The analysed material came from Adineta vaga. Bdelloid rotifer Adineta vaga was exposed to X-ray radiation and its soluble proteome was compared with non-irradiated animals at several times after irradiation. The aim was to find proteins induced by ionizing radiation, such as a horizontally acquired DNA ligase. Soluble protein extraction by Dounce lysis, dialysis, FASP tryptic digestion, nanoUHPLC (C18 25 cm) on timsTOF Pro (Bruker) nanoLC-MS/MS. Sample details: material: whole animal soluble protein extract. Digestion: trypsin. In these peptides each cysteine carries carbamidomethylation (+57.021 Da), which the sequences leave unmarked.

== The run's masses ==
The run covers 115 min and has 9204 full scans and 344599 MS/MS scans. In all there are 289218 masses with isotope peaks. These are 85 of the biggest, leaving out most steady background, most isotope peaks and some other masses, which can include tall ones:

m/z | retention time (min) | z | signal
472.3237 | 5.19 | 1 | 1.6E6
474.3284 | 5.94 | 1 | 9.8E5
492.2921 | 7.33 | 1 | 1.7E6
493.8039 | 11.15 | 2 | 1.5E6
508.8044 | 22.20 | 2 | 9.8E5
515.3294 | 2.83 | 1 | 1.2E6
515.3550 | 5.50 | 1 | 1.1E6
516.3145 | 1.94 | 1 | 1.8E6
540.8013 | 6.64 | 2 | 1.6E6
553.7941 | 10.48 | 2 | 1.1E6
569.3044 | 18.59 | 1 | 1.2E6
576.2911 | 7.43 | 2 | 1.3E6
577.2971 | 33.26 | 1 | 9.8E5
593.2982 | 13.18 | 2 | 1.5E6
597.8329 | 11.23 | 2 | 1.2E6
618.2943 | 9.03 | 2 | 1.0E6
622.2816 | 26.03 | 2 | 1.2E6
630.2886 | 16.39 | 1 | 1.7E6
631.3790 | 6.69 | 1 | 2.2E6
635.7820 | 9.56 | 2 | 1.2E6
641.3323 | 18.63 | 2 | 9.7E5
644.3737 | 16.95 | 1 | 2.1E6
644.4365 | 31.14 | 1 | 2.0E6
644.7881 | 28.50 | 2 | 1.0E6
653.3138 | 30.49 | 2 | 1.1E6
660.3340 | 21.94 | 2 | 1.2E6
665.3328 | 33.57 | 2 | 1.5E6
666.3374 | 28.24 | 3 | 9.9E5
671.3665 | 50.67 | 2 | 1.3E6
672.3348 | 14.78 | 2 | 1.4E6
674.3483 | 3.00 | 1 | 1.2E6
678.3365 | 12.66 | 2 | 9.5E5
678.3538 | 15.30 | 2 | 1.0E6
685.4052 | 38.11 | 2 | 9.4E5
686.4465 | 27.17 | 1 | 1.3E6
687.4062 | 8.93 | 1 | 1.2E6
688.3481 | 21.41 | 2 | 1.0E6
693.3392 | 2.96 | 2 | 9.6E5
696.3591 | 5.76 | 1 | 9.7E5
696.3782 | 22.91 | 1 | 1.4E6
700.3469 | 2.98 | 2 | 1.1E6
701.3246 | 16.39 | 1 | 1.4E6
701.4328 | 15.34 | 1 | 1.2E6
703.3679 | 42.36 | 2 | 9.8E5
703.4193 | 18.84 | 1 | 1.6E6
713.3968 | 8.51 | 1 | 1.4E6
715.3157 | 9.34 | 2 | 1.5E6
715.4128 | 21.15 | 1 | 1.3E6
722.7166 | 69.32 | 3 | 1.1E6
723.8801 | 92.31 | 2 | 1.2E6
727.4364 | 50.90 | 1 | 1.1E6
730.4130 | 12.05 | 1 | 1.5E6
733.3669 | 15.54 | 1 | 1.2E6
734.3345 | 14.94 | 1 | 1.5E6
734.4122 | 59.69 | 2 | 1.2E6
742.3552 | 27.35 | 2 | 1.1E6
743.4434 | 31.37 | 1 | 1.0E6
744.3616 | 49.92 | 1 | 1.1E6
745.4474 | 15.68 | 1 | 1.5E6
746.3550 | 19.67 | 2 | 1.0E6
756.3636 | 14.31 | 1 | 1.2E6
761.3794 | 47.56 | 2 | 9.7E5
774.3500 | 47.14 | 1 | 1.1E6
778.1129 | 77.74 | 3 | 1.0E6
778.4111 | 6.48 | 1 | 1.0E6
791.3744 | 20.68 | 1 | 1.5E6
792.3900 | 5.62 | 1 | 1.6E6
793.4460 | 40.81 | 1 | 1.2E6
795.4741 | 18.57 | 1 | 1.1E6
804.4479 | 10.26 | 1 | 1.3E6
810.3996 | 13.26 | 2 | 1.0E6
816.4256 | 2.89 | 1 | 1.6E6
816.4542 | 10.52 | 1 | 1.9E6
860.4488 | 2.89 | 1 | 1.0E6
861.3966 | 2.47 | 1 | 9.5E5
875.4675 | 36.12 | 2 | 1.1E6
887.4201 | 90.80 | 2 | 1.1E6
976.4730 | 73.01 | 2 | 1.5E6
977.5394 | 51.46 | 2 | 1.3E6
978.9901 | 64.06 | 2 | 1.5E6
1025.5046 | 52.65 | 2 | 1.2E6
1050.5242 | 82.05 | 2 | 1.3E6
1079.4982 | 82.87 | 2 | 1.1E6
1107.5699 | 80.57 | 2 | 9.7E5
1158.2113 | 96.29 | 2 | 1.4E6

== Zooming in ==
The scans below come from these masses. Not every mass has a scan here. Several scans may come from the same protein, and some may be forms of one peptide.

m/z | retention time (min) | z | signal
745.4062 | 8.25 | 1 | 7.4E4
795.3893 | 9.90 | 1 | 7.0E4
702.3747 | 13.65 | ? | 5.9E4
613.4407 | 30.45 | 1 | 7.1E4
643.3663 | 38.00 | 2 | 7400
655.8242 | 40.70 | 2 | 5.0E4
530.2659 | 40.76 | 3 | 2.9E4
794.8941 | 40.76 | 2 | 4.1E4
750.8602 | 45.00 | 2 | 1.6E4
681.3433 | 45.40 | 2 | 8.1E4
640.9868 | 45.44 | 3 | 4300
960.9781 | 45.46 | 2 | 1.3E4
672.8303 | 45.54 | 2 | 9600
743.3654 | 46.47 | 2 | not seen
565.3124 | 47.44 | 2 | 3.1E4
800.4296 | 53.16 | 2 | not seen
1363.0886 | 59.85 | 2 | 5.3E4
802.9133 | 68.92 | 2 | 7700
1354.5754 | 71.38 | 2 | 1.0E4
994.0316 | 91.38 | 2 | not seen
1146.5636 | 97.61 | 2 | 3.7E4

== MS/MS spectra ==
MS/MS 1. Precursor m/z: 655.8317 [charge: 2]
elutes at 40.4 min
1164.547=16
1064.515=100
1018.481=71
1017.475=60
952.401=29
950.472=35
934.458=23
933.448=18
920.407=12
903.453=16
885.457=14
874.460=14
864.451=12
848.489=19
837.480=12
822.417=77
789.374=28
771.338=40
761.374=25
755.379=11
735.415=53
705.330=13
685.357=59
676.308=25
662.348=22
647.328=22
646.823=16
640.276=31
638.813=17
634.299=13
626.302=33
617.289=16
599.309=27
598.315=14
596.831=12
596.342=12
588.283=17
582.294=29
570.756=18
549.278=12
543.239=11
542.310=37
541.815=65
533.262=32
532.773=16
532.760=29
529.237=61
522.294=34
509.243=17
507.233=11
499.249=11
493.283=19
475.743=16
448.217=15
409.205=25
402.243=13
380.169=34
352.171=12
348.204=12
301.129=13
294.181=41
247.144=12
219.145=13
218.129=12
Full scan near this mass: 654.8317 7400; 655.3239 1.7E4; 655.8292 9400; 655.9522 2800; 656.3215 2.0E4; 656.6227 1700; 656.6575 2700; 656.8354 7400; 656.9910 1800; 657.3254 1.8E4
Marked peaks: 219.145 [a2], 247.144 [b2], 294.181 [y2], 301.129 [internal HY], 380.169 [internal NQH], 409.205 [y3], 475.743 [y7²⁺], 509.243 [b8²⁺], 522.294 [y4], 529.237 [internal HYLD], 532.760 [y8²⁺], 533.262 [y8²⁺ iso1], 582.294 [y9²⁺], 626.302 [b5], 646.823 [precursor-H2O²⁺], 647.328 [precursor-NH3²⁺], 685.357 [y5], 761.374 [a6], 789.374 [b6], 822.417 [y6], 933.448 [y7-NH3], 950.472 [y7], 1017.475 [b8], 1018.481 [b8 iso1], 1064.515 [y8], 1164.547 [b9]
Assignment: FVNQHYLDFK [confident]
Protein: non-specific serine/threonine protein kinase (XAT740_LOCUS39864, A0A815TS90, Adineta ricciae)

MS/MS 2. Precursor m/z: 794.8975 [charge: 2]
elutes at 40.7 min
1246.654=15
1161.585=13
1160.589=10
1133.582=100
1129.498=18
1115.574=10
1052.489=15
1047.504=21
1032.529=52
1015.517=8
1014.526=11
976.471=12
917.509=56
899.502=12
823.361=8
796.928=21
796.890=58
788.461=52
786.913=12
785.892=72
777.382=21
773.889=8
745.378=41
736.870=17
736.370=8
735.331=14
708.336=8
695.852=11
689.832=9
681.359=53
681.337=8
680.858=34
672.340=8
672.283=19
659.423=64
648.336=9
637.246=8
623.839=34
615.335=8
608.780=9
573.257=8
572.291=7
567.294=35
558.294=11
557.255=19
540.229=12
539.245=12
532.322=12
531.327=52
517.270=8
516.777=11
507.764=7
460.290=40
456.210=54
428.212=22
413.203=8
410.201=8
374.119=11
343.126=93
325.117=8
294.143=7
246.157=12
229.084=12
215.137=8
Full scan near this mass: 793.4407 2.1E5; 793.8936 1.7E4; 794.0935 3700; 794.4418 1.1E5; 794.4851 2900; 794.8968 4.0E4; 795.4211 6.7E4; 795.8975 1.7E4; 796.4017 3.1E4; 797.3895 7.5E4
Marked peaks: 229.084 [b2], 246.157 [y2], 325.117 [b3-H2O], 343.126 [b3], 374.119 [internal DEE], 428.212 [a4], 456.210 [b4], 460.290 [y4], 507.764 [y9-H2O²⁺], 516.777 [y9²⁺], 531.327 [y5], 539.245 [b5-H2O], 540.229 [b5-NH3], 557.255 [b5], 558.294 [y10-H2O²⁺], 567.294 [y10²⁺], 623.839 [y11²⁺], 659.423 [y6], 672.283 [b6], 672.340 [y12-NH3²⁺], 680.858 [y12²⁺], 681.359 [y12²⁺ iso1], 736.370 [y13-H2O²⁺], 736.870 [y13-NH3²⁺], 745.378 [y13²⁺], 785.892 [precursor-H2O²⁺], 788.461 [y7], 899.502 [y8-H2O], 917.509 [y8], 1014.526 [y9-H2O], 1015.517 [y9-NH3], 1032.529 [y9], 1115.574 [y10-H2O], 1129.498 [b10], 1133.582 [y10], 1246.654 [y11]
Assignment: [Acetyl]-GENLTDEEKATIAR [confident]
Protein: F-actin-capping protein subunit alpha (EDS130_LOCUS2430, A0A813PEG7, Adineta ricciae)

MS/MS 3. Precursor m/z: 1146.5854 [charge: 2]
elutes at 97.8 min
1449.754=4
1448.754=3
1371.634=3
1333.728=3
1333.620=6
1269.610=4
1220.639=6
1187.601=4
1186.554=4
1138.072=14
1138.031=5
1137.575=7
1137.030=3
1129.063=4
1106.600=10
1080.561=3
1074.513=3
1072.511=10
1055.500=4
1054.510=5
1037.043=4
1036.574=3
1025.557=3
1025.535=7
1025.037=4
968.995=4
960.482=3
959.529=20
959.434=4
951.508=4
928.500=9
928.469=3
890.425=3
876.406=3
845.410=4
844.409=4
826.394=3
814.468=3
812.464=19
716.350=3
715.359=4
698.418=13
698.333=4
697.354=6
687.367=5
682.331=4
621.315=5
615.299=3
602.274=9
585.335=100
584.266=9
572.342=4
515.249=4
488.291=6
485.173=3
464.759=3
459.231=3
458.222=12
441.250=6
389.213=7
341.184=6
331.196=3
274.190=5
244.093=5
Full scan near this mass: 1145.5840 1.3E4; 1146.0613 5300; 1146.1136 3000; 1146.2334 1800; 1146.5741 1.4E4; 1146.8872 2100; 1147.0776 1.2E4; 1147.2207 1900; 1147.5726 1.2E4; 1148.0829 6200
Marked peaks: 244.093 [b2], 274.190 [y2], 389.213 [y3], 458.222 [b4], 488.291 [y4], 515.249 [b5], 584.266 [b6-H2O], 585.335 [y5], 602.274 [b6], 687.367 [a7], 697.354 [b7-H2O], 698.333 [b7-NH3], 698.418 [y6], 715.359 [b7], 812.464 [y7], 826.394 [b8-H2O], 844.409 [b8], 845.410 [b8 iso1], 959.434 [b9], 959.529 [y8], 1025.037 [y18²⁺], 1025.535 [y18²⁺ iso1], 1054.510 [b10-H2O], 1055.500 [b10-NH3], 1072.511 [b10], 1080.561 [y19-NH3²⁺], 1106.600 [y9], 1137.575 [precursor-H2O²⁺], 1138.072 [precursor-NH3²⁺], 1186.554 [b11], 1220.639 [y10], 1333.620 [b12], 1333.728 [y11], 1448.754 [y12], 1449.754 [y12 iso1]
Assignment: DQLTGSLEDLNFFNLPVDVR [confident]
Protein: non-specific serine/threonine protein kinase (XAT740_LOCUS39864, A0A815TS90, Adineta ricciae)

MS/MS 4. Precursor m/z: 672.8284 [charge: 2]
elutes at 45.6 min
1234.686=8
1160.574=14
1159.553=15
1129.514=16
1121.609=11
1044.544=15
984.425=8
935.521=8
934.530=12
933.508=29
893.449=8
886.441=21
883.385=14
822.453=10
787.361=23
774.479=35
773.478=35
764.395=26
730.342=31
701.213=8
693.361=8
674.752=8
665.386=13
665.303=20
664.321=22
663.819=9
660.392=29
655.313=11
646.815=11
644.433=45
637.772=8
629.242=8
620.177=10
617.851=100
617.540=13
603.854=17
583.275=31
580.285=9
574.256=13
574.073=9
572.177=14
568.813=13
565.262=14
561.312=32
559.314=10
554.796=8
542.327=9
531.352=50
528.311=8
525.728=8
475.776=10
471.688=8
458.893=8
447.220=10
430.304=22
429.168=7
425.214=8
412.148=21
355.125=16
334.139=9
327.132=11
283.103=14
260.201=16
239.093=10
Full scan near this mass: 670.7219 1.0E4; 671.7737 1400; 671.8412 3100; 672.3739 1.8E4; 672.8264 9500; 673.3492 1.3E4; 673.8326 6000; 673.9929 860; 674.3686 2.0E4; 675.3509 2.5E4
Marked peaks: 260.201 [y2], 283.103 [b3], 355.125 [internal QN[Ammonia-loss]E], 412.148 [b4], 430.304 [y4], 531.352 [y5], 572.177 [b5], 580.285 [y10²⁺], 644.433 [y6], 663.819 [precursor-H2O²⁺], 664.321 [precursor-NH3²⁺], 701.213 [b6], 773.478 [y7], 933.508 [y8], 1044.544 [y9-H2O], 1159.553 [y10]
Assignment: GQN[Ammonia-loss]ECELTGLIK [leaning]
Protein: F-actin-capping protein subunit alpha (EDS130_LOCUS2430, A0A813PEG7, Adineta ricciae), if the peptide is right

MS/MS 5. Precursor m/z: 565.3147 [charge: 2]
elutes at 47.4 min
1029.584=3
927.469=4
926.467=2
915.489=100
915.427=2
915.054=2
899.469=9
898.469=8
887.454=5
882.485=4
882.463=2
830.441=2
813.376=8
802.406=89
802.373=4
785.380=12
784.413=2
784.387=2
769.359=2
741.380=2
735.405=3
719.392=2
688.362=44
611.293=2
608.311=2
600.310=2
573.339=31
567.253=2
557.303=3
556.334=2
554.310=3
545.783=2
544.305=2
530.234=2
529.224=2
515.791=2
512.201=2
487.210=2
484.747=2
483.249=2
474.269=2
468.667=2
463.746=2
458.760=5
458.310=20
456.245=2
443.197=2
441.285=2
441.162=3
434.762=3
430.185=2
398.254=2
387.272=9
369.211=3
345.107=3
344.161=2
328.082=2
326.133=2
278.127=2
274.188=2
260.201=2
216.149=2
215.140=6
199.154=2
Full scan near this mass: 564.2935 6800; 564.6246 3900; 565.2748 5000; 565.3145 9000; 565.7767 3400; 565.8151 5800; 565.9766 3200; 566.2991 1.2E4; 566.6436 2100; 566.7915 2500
Marked peaks: 215.140 [b2], 274.188 [y2], 345.107 [internal NDD], 387.272 [y3], 441.285 [y4-NH3], 456.245 [internal LLND], 458.310 [y4], 557.303 [b5], 573.339 [y5], 688.362 [y6], 784.387 [y7-H2O], 785.380 [y7-NH3], 802.406 [y7], 898.469 [y8-NH3], 915.489 [y8]
Assignment: TLLNDDALVR [confident]
Protein: F-actin-capping protein subunit alpha (EDS130_LOCUS2430, A0A813PEG7, Adineta ricciae)

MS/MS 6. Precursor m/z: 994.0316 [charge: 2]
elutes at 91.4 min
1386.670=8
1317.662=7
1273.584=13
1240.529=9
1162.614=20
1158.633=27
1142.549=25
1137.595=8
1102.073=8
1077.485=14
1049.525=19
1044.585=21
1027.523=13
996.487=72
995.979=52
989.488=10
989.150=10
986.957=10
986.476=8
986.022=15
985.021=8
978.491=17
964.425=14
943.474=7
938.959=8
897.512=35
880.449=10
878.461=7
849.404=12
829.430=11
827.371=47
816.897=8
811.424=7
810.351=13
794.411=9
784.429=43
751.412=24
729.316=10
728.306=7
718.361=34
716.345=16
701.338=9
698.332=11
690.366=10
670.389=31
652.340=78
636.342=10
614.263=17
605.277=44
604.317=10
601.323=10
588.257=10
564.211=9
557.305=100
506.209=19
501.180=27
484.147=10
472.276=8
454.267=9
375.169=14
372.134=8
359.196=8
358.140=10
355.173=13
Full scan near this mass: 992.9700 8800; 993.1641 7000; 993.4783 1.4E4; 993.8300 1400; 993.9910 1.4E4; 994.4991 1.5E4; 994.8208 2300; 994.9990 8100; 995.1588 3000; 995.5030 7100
Marked peaks: 359.196 [b4], 454.267 [b5-H2O], 472.276 [b5], 557.305 [y5], 601.323 [b6], 670.389 [y6], 698.332 [b7-H2O], 716.345 [b7], 784.429 [y7], 811.424 [b8-H2O], 829.430 [b8], 878.461 [y16-NH3²⁺], 897.512 [y8], 943.474 [b9], 985.021 [precursor-H2O²⁺], 1044.585 [y9], 1158.633 [y10], 1317.662 [b12]
Assignment: LTGSLEDLNFLNLPADVR [confident]
Protein: a variant or close relative of non-specific serine/threonine protein kinase (XAT740_LOCUS39864, A0A815TS90, Adineta ricciae)

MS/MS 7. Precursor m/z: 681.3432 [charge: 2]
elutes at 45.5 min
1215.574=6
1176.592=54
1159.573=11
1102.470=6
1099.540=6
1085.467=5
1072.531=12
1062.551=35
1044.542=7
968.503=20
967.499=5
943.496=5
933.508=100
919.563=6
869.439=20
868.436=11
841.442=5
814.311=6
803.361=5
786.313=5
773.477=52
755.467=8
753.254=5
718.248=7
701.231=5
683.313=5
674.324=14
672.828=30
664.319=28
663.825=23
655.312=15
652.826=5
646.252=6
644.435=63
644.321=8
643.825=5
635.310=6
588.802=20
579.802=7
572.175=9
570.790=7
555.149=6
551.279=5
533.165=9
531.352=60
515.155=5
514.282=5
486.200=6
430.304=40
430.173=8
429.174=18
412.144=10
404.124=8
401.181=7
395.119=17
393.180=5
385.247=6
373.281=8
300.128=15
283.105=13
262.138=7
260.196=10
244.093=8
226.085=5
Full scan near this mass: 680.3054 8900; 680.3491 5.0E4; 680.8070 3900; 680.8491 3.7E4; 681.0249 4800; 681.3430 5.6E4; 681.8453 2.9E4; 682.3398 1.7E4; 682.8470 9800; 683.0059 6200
Marked peaks: 226.085 [internal NE-H2O], 244.093 [internal NE], 260.196 [y2], 283.105 [b3-NH3], 300.128 [b3], 373.281 [y3], 385.247 [internal LTGL], 401.181 [a4], 404.124 [internal NEC], 412.144 [b4-NH3], 429.174 [b4], 430.304 [y4], 531.352 [y5], 533.165 [internal NECE], 572.175 [b5-NH3], 579.802 [y10-H2O²⁺], 588.802 [y10²⁺], 643.825 [y11-H2O²⁺], 644.321 [y11-NH3²⁺], 644.435 [y6], 652.826 [y11²⁺], 672.828 [precursor-NH3²⁺], 718.248 [b6], 755.467 [y7-H2O], 773.477 [y7], 814.311 [b7-NH3], 933.508 [y8], 1044.542 [y9-H2O], 1062.551 [y9], 1085.467 [b10-NH3], 1102.470 [b10], 1159.573 [y10-NH3], 1176.592 [y10], 1215.574 [b11]
Assignment: GQNECELTGLIK [confident]
Protein: F-actin-capping protein subunit alpha (EDS130_LOCUS2430, A0A813PEG7, Adineta ricciae)

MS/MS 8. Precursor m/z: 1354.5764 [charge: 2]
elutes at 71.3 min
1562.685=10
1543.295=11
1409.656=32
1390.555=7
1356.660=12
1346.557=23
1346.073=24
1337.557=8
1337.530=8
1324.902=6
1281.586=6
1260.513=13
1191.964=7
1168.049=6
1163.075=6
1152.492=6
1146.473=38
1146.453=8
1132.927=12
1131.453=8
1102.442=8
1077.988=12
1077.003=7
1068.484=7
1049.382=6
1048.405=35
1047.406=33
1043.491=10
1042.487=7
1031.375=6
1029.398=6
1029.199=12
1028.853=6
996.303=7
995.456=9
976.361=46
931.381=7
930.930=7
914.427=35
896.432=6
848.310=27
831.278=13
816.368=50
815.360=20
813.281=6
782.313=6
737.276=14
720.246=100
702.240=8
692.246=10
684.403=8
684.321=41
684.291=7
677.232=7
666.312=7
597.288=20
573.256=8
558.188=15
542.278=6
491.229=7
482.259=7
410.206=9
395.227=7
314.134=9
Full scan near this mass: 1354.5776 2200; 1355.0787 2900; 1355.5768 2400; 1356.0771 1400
Marked peaks: 395.227 [y3], 482.259 [y4], 597.288 [y5], 666.312 [y6-H2O], 684.321 [y6], 702.240 [b6-H2O], 720.246 [b6], 815.360 [y7], 831.278 [b7-NH3], 848.310 [b7], 896.432 [y8-H2O], 914.427 [y8], 930.930 [y16²⁺], 976.361 [b8], 1029.398 [b9-H2O], 1042.487 [y9], 1047.406 [b9], 1048.405 [b9 iso1], 1146.473 [b10], 1260.513 [b11], 1346.073 [precursor-NH3²⁺], 1562.685 [y13]
Assignment: [Gln->pyro-Glu]-QSEDNYQQAVNENYQVMSDSTFK [confident]
Protein: F-actin-capping protein subunit alpha (EDS130_LOCUS2430, A0A813PEG7, Adineta ricciae)

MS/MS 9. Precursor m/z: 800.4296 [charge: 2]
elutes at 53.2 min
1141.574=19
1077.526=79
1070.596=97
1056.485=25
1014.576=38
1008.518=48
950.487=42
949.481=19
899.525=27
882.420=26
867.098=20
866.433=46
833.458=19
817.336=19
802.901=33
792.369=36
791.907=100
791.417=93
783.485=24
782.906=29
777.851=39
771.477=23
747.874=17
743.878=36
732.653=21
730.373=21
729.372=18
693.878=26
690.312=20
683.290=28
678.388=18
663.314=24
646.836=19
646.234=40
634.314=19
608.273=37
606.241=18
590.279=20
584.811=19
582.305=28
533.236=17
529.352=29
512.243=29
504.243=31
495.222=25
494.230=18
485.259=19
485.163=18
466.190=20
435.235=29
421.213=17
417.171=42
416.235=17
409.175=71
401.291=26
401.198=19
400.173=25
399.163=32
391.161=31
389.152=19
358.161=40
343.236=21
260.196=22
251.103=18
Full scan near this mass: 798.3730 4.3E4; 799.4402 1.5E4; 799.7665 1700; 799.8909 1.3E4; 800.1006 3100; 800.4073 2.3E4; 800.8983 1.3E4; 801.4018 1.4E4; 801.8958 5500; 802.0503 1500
Marked peaks: 399.163 [b4-H2O], 401.291 [y3], 417.171 [b4], 512.243 [b5-H2O], 529.352 [y4], 771.477 [y6], 791.417 [precursor-H2O²⁺], 791.907 [precursor-NH3²⁺], 899.525 [y7], 1070.596 [y9]
Assignment: NTNSIGNQELQLLR [fairly confident]
Protein: non-specific serine/threonine protein kinase (XAT740_LOCUS39864, A0A815TS90, Adineta ricciae)

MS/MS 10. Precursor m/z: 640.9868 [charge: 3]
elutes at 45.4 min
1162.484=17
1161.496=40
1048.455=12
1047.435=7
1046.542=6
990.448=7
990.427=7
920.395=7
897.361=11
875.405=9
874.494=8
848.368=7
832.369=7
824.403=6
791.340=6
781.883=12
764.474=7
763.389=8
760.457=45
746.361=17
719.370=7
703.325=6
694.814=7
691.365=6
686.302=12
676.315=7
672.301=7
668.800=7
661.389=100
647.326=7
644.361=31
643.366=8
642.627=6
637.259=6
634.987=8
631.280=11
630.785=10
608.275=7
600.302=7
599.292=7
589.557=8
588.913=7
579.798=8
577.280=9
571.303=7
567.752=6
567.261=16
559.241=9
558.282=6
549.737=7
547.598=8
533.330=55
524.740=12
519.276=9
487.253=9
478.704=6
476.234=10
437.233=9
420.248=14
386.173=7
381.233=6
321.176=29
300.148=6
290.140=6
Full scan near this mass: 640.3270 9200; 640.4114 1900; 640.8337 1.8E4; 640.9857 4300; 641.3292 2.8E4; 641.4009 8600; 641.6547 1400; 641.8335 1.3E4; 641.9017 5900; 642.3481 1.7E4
Marked peaks: 300.148 [b5²⁺], 321.176 [y3], 420.248 [y4], 533.330 [y5], 599.292 [b5], 630.785 [b11²⁺], 634.987 [precursor-H2O³⁺], 643.366 [y6-H2O], 644.361 [y6-NH3], 661.389 [y6], 686.302 [b12-NH3²⁺], 694.814 [b12²⁺], 746.361 [b6], 760.457 [y7], 874.494 [y8], 875.405 [b7], 990.427 [b8], 1046.542 [y10], 1047.435 [b9], 1161.496 [b10]
Assignment: AQVHYFEDGNVQLVSSK [confident]
Protein: F-actin-capping protein subunit alpha (EDS130_LOCUS2430, A0A813PEG7, Adineta ricciae)

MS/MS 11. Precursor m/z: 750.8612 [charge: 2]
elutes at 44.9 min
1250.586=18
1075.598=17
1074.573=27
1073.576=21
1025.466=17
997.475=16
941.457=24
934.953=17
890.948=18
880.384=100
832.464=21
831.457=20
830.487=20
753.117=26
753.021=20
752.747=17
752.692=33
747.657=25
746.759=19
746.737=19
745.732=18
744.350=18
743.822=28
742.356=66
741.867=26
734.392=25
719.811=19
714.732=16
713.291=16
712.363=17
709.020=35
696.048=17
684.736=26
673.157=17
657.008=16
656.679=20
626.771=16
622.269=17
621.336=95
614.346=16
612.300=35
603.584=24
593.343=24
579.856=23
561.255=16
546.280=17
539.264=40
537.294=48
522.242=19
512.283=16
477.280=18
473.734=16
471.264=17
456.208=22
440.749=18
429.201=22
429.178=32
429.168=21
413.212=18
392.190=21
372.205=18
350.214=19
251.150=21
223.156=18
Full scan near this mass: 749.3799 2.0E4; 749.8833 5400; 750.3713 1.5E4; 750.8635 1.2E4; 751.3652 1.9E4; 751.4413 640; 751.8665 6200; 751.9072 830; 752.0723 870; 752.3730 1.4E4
Marked peaks: 223.156 [a2], 251.150 [b2], 522.242 [y4-NH3], 539.264 [y4], 593.343 [a5], 612.300 [b10²⁺], 621.336 [b5], 741.867 [precursor-H2O²⁺], 742.356 [precursor-NH3²⁺], 880.384 [y7], 1250.586 [y10]
Assignment: HLEQLPDENFMK [fairly confident]
Protein: a variant or close relative of non-specific serine/threonine protein kinase (XAT740_LOCUS39864, A0A815TS90, Adineta ricciae)

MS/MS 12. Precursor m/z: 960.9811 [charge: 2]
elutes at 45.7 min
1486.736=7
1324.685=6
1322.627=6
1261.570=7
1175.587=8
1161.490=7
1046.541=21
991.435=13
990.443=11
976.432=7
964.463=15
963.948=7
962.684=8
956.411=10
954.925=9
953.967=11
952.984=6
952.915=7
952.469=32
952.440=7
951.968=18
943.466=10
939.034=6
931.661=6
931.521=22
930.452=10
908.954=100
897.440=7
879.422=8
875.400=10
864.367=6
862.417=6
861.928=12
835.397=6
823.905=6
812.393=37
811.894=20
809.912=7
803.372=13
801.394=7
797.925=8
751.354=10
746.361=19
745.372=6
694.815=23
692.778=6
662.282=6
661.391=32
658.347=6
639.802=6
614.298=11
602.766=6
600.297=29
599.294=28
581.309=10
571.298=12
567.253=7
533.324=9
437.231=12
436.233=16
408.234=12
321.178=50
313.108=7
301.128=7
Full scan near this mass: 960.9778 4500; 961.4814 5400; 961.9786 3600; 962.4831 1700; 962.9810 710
Same neutral mass as scan 10, in a different charge state and at about the same time. The peaks in common include scan 10's b7, b8, b10, b12²⁺, y3, y5, y6 and y10.
Marked peaks: 301.128 [internal HY], 321.178 [y3], 408.234 [a4], 436.233 [b4], 533.324 [y5], 571.298 [a5], 599.294 [b5], 661.391 [y6], 694.815 [b12²⁺], 746.361 [b6], 751.354 [b13²⁺], 803.372 [y14-NH3²⁺], 811.894 [y14²⁺], 812.393 [y14²⁺ iso1], 835.397 [b15-H2O²⁺], 875.400 [b7], 879.422 [b16-NH3²⁺], 931.521 [y9], 951.968 [precursor-H2O²⁺], 952.469 [precursor-NH3²⁺], 990.443 [b8], 1046.541 [y10], 1161.490 [b10], 1175.587 [y11]
Assignment: AQVHYFEDGNVQLVSSK [confident]
Protein: F-actin-capping protein subunit alpha (EDS130_LOCUS2430, A0A813PEG7, Adineta ricciae)

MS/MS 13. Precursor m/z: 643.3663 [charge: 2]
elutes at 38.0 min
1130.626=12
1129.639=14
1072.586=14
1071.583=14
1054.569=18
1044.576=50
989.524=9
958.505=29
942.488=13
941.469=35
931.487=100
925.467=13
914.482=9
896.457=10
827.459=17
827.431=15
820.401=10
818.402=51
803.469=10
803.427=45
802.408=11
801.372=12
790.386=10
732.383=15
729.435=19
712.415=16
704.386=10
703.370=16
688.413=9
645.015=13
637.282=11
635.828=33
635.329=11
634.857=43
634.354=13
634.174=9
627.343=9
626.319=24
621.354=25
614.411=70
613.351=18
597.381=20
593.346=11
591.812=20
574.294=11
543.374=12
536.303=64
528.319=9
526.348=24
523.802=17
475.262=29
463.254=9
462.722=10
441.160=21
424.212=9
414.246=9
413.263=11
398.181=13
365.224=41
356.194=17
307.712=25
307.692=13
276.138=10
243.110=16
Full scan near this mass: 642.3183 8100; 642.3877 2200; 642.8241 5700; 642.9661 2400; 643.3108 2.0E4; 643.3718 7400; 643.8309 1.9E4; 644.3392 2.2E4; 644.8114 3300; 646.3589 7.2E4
Against scan 5, the neutral mass is about 156.10 Da heavier. Shifted by that mass: that scan's y3 to 543.374 (y4 here), y4 to 614.411 (y5 here), y5 to 729.435 (y6 here), y7 to 958.505 (y8 here), y8 to 1071.583 (y9 here).
Marked peaks: 307.712 [y5²⁺], 365.224 [y6²⁺], 413.263 [y3-NH3], 526.348 [y4-NH3], 536.303 [y9²⁺], 543.374 [y4], 597.381 [y5-NH3], 614.411 [y5], 634.354 [precursor-H2O²⁺], 634.857 [precursor-NH3²⁺], 712.415 [y6-NH3], 729.435 [y6], 827.431 [y7-NH3], 941.469 [y8-NH3], 958.505 [y8], 1054.569 [y9-NH3], 1071.583 [y9], 1072.586 [y9 iso1]
Assignment: TLLNDDALVRR [confident]
Protein: F-actin-capping protein subunit alpha (EDS130_LOCUS2430, A0A813PEG7, Adineta ricciae)

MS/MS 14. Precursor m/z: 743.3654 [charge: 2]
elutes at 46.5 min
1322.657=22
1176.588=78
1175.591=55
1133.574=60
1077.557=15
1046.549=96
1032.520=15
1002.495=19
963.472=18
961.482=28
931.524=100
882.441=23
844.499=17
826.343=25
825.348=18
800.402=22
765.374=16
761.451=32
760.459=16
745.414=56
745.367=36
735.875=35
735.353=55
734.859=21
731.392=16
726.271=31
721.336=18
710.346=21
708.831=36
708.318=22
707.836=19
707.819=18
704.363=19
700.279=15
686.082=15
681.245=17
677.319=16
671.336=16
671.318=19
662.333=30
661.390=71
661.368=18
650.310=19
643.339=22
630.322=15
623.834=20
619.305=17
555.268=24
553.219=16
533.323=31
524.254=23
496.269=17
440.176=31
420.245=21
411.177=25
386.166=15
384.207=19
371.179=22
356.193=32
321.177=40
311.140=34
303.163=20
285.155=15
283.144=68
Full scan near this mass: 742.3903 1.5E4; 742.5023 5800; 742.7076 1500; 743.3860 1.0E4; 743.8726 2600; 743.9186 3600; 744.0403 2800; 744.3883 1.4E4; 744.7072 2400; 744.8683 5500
Against scan 10, this peptide measures about 435.22 Da lighter. Recurring here: scan 10's y3, y4, y5, y6, y7 and y10. Shifted by that mass: that scan's b6 to 311.140 (b2 here), b7 to 440.176 (b3 here), b10 to 726.271 (b6 here).
Marked peaks: 283.144 [a2], 303.163 [y3-H2O], 311.140 [b2], 321.177 [y3], 386.166 [internal DGNV], 420.245 [y4], 440.176 [b3], 533.323 [y5], 661.390 [y6], 726.271 [b6], 734.859 [precursor-NH3²⁺], 760.459 [y7], 825.348 [b7], 931.524 [y9], 1046.549 [y10], 1175.591 [y11], 1176.588 [y11 iso1], 1322.657 [y12]
Assignment: YFEDGNVQLVSSK [confident]
Protein: F-actin-capping protein subunit alpha (EDS130_LOCUS2430, A0A813PEG7, Adineta ricciae)

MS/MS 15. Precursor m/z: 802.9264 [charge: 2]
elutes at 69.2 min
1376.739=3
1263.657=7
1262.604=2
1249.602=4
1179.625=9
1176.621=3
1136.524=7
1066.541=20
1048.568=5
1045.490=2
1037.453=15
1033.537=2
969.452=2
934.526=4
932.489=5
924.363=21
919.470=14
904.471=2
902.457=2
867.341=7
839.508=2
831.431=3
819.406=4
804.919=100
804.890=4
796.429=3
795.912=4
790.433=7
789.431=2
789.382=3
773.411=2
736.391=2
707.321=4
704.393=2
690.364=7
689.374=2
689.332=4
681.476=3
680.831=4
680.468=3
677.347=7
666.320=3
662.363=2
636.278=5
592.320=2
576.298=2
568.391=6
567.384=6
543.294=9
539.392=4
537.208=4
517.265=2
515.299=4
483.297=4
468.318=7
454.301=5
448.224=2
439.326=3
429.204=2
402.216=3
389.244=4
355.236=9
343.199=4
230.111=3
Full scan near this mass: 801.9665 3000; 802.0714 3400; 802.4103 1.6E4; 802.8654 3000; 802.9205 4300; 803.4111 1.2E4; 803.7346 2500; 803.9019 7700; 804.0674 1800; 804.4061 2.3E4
Marked peaks: 355.236 [b3], 454.301 [internal LQLV], 468.318 [b4], 537.208 [y4], 539.392 [a5], 567.384 [b5], 568.391 [b5 iso1], 636.278 [y5], 680.468 [b6], 680.831 [y12-NH3²⁺], 681.476 [b6 iso1], 689.332 [y12²⁺], 707.321 [y6], 867.341 [y7], 924.363 [y8], 1037.453 [y9], 1136.524 [y10], 1249.602 [y11]
Assignment: LLQLVLGCAVSCDR selected as M+1 [confident]
Protein: non-specific serine/threonine protein kinase (XAT740_LOCUS39864, A0A815TS90, Adineta ricciae)

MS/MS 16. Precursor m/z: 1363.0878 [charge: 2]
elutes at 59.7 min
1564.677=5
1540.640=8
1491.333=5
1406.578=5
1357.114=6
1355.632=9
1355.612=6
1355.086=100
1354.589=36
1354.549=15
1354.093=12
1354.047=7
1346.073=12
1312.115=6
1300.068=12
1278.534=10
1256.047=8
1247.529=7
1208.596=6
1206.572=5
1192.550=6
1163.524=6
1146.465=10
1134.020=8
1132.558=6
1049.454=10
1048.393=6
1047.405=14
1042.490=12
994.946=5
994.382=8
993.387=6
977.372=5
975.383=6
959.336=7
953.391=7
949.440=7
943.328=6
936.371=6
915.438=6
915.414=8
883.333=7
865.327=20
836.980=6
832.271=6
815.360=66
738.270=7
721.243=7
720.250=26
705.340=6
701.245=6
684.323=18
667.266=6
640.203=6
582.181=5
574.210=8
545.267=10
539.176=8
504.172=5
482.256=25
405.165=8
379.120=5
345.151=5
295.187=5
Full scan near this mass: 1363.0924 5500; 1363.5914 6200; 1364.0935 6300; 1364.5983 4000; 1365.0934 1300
Compared with scan 8, the neutral mass is about 17.02 Da heavier. Shared peaks include scan 8's y4, y6, y7 and y9. Moved by the same mass: scan 8's b7 to 865.327, b8 to 993.387.
Marked peaks: 482.256 [y4], 574.210 [b5], 684.323 [y6], 720.250 [b6-NH3], 815.360 [y7], 865.327 [b7], 975.383 [b8-H2O], 993.387 [b8], 994.946 [y17²⁺], 1042.490 [y9], 1047.405 [b9-NH3], 1146.465 [b10-NH3], 1354.093 [precursor-H2O²⁺], 1354.589 [precursor-NH3²⁺], 1355.086 [precursor-NH3²⁺ iso1], 1406.578 [b12]
Assignment: QSEDNYQQAVNENYQVMSDSTFK [fairly confident]
Protein: F-actin-capping protein subunit alpha (EDS130_LOCUS2430, A0A813PEG7, Adineta ricciae)

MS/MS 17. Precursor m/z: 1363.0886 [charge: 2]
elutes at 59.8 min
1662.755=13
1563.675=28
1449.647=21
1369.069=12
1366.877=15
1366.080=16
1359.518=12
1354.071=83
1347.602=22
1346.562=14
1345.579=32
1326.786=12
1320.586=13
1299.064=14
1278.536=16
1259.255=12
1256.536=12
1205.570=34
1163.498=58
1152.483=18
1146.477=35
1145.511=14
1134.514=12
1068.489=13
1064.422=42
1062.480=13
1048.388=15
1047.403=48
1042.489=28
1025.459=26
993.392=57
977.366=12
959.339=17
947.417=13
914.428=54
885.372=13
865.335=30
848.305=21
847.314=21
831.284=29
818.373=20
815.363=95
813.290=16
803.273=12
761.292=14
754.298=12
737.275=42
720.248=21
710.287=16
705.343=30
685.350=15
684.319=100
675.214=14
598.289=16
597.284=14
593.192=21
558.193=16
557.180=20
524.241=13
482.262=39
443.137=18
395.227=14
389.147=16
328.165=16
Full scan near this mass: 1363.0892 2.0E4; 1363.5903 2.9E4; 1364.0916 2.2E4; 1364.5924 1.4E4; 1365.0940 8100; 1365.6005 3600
Same precursor as scan 16 and at about the same time. Recurring here: scan 16's b7, b8, y4, y6, y7 and y9.
Marked peaks: 395.227 [y3], 443.137 [b4-NH3], 482.262 [y4], 557.180 [b5-NH3], 597.284 [y5], 684.319 [y6], 720.248 [b6-NH3], 737.275 [b6], 815.363 [y7], 847.314 [b7-H2O], 848.305 [b7-NH3], 865.335 [b7], 914.428 [y8], 993.392 [b8], 1025.459 [y9-NH3], 1042.489 [y9], 1047.403 [b9-NH3], 1064.422 [b9], 1146.477 [b10-NH3], 1163.498 [b10], 1299.064 [y22²⁺], 1354.071 [precursor-H2O²⁺]
Assignment: QSEDNYQQAVNENYQVMSDSTFK [confident]
Protein: F-actin-capping protein subunit alpha (EDS130_LOCUS2430, A0A813PEG7, Adineta ricciae)

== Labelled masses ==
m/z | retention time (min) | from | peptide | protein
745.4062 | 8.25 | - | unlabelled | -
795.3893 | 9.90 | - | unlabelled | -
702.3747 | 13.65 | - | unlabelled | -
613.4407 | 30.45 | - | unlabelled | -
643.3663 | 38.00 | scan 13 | TLLNDDALVRR | F-actin-capping protein subunit alpha (A0A813PEG7)
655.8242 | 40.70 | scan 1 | FVNQHYLDFK | non-specific serine/threonine protein kinase (A0A815TS90)
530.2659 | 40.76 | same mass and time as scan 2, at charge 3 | [Acetyl]-GENLTDEEKATIAR | F-actin-capping protein subunit alpha (A0A813PEG7)
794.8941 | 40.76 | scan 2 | [Acetyl]-GENLTDEEKATIAR | F-actin-capping protein subunit alpha (A0A813PEG7)
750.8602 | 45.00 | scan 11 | HLEQLPDENFMK | a variant or close relative of non-specific serine/threonine protein kinase (A0A815TS90)
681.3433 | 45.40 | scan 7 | GQNECELTGLIK | F-actin-capping protein subunit alpha (A0A813PEG7)
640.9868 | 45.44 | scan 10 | AQVHYFEDGNVQLVSSK | F-actin-capping protein subunit alpha (A0A813PEG7)
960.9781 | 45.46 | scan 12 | AQVHYFEDGNVQLVSSK | F-actin-capping protein subunit alpha (A0A813PEG7)
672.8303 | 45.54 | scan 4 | GQN[Ammonia-loss]ECELTGLIK (uncertain) | F-actin-capping protein subunit alpha (A0A813PEG7), if the peptide is right
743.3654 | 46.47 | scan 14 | YFEDGNVQLVSSK | F-actin-capping protein subunit alpha (A0A813PEG7)
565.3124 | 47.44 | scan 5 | TLLNDDALVR | F-actin-capping protein subunit alpha (A0A813PEG7)
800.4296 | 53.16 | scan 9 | NTNSIGNQELQLLR | non-specific serine/threonine protein kinase (A0A815TS90)
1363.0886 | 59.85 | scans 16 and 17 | QSEDNYQQAVNENYQVMSDSTFK | F-actin-capping protein subunit alpha (A0A813PEG7)
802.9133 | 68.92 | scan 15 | LLQLVLGCAVSCDR selected as M+1 | non-specific serine/threonine protein kinase (A0A815TS90)
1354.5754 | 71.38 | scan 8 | [Gln->pyro-Glu]-QSEDNYQQAVNENYQVMSDSTFK | F-actin-capping protein subunit alpha (A0A813PEG7)
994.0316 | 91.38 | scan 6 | LTGSLEDLNFLNLPADVR | a variant or close relative of non-specific serine/threonine protein kinase (A0A815TS90)
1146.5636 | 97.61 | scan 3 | DQLTGSLEDLNFFNLPVDVR | non-specific serine/threonine protein kinase (A0A815TS90)

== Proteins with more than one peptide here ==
- Scans 1, 3, 6, 9, 11 and 15: 6 peptides of non-specific serine/threonine protein kinase (XAT740_LOCUS39864, A0A815TS90, Adineta ricciae) or of its close relatives.
- Scans 2, 5, 7, 8, 10, 12, 13, 14, 16 and 17: 7 peptides of F-actin-capping protein subunit alpha (EDS130_LOCUS2430, A0A813PEG7, Adineta ricciae). These scans cover residues 2-15, 35-45, 181-209 and 233-255 of its 285 residues. Scan 4 may belong here too.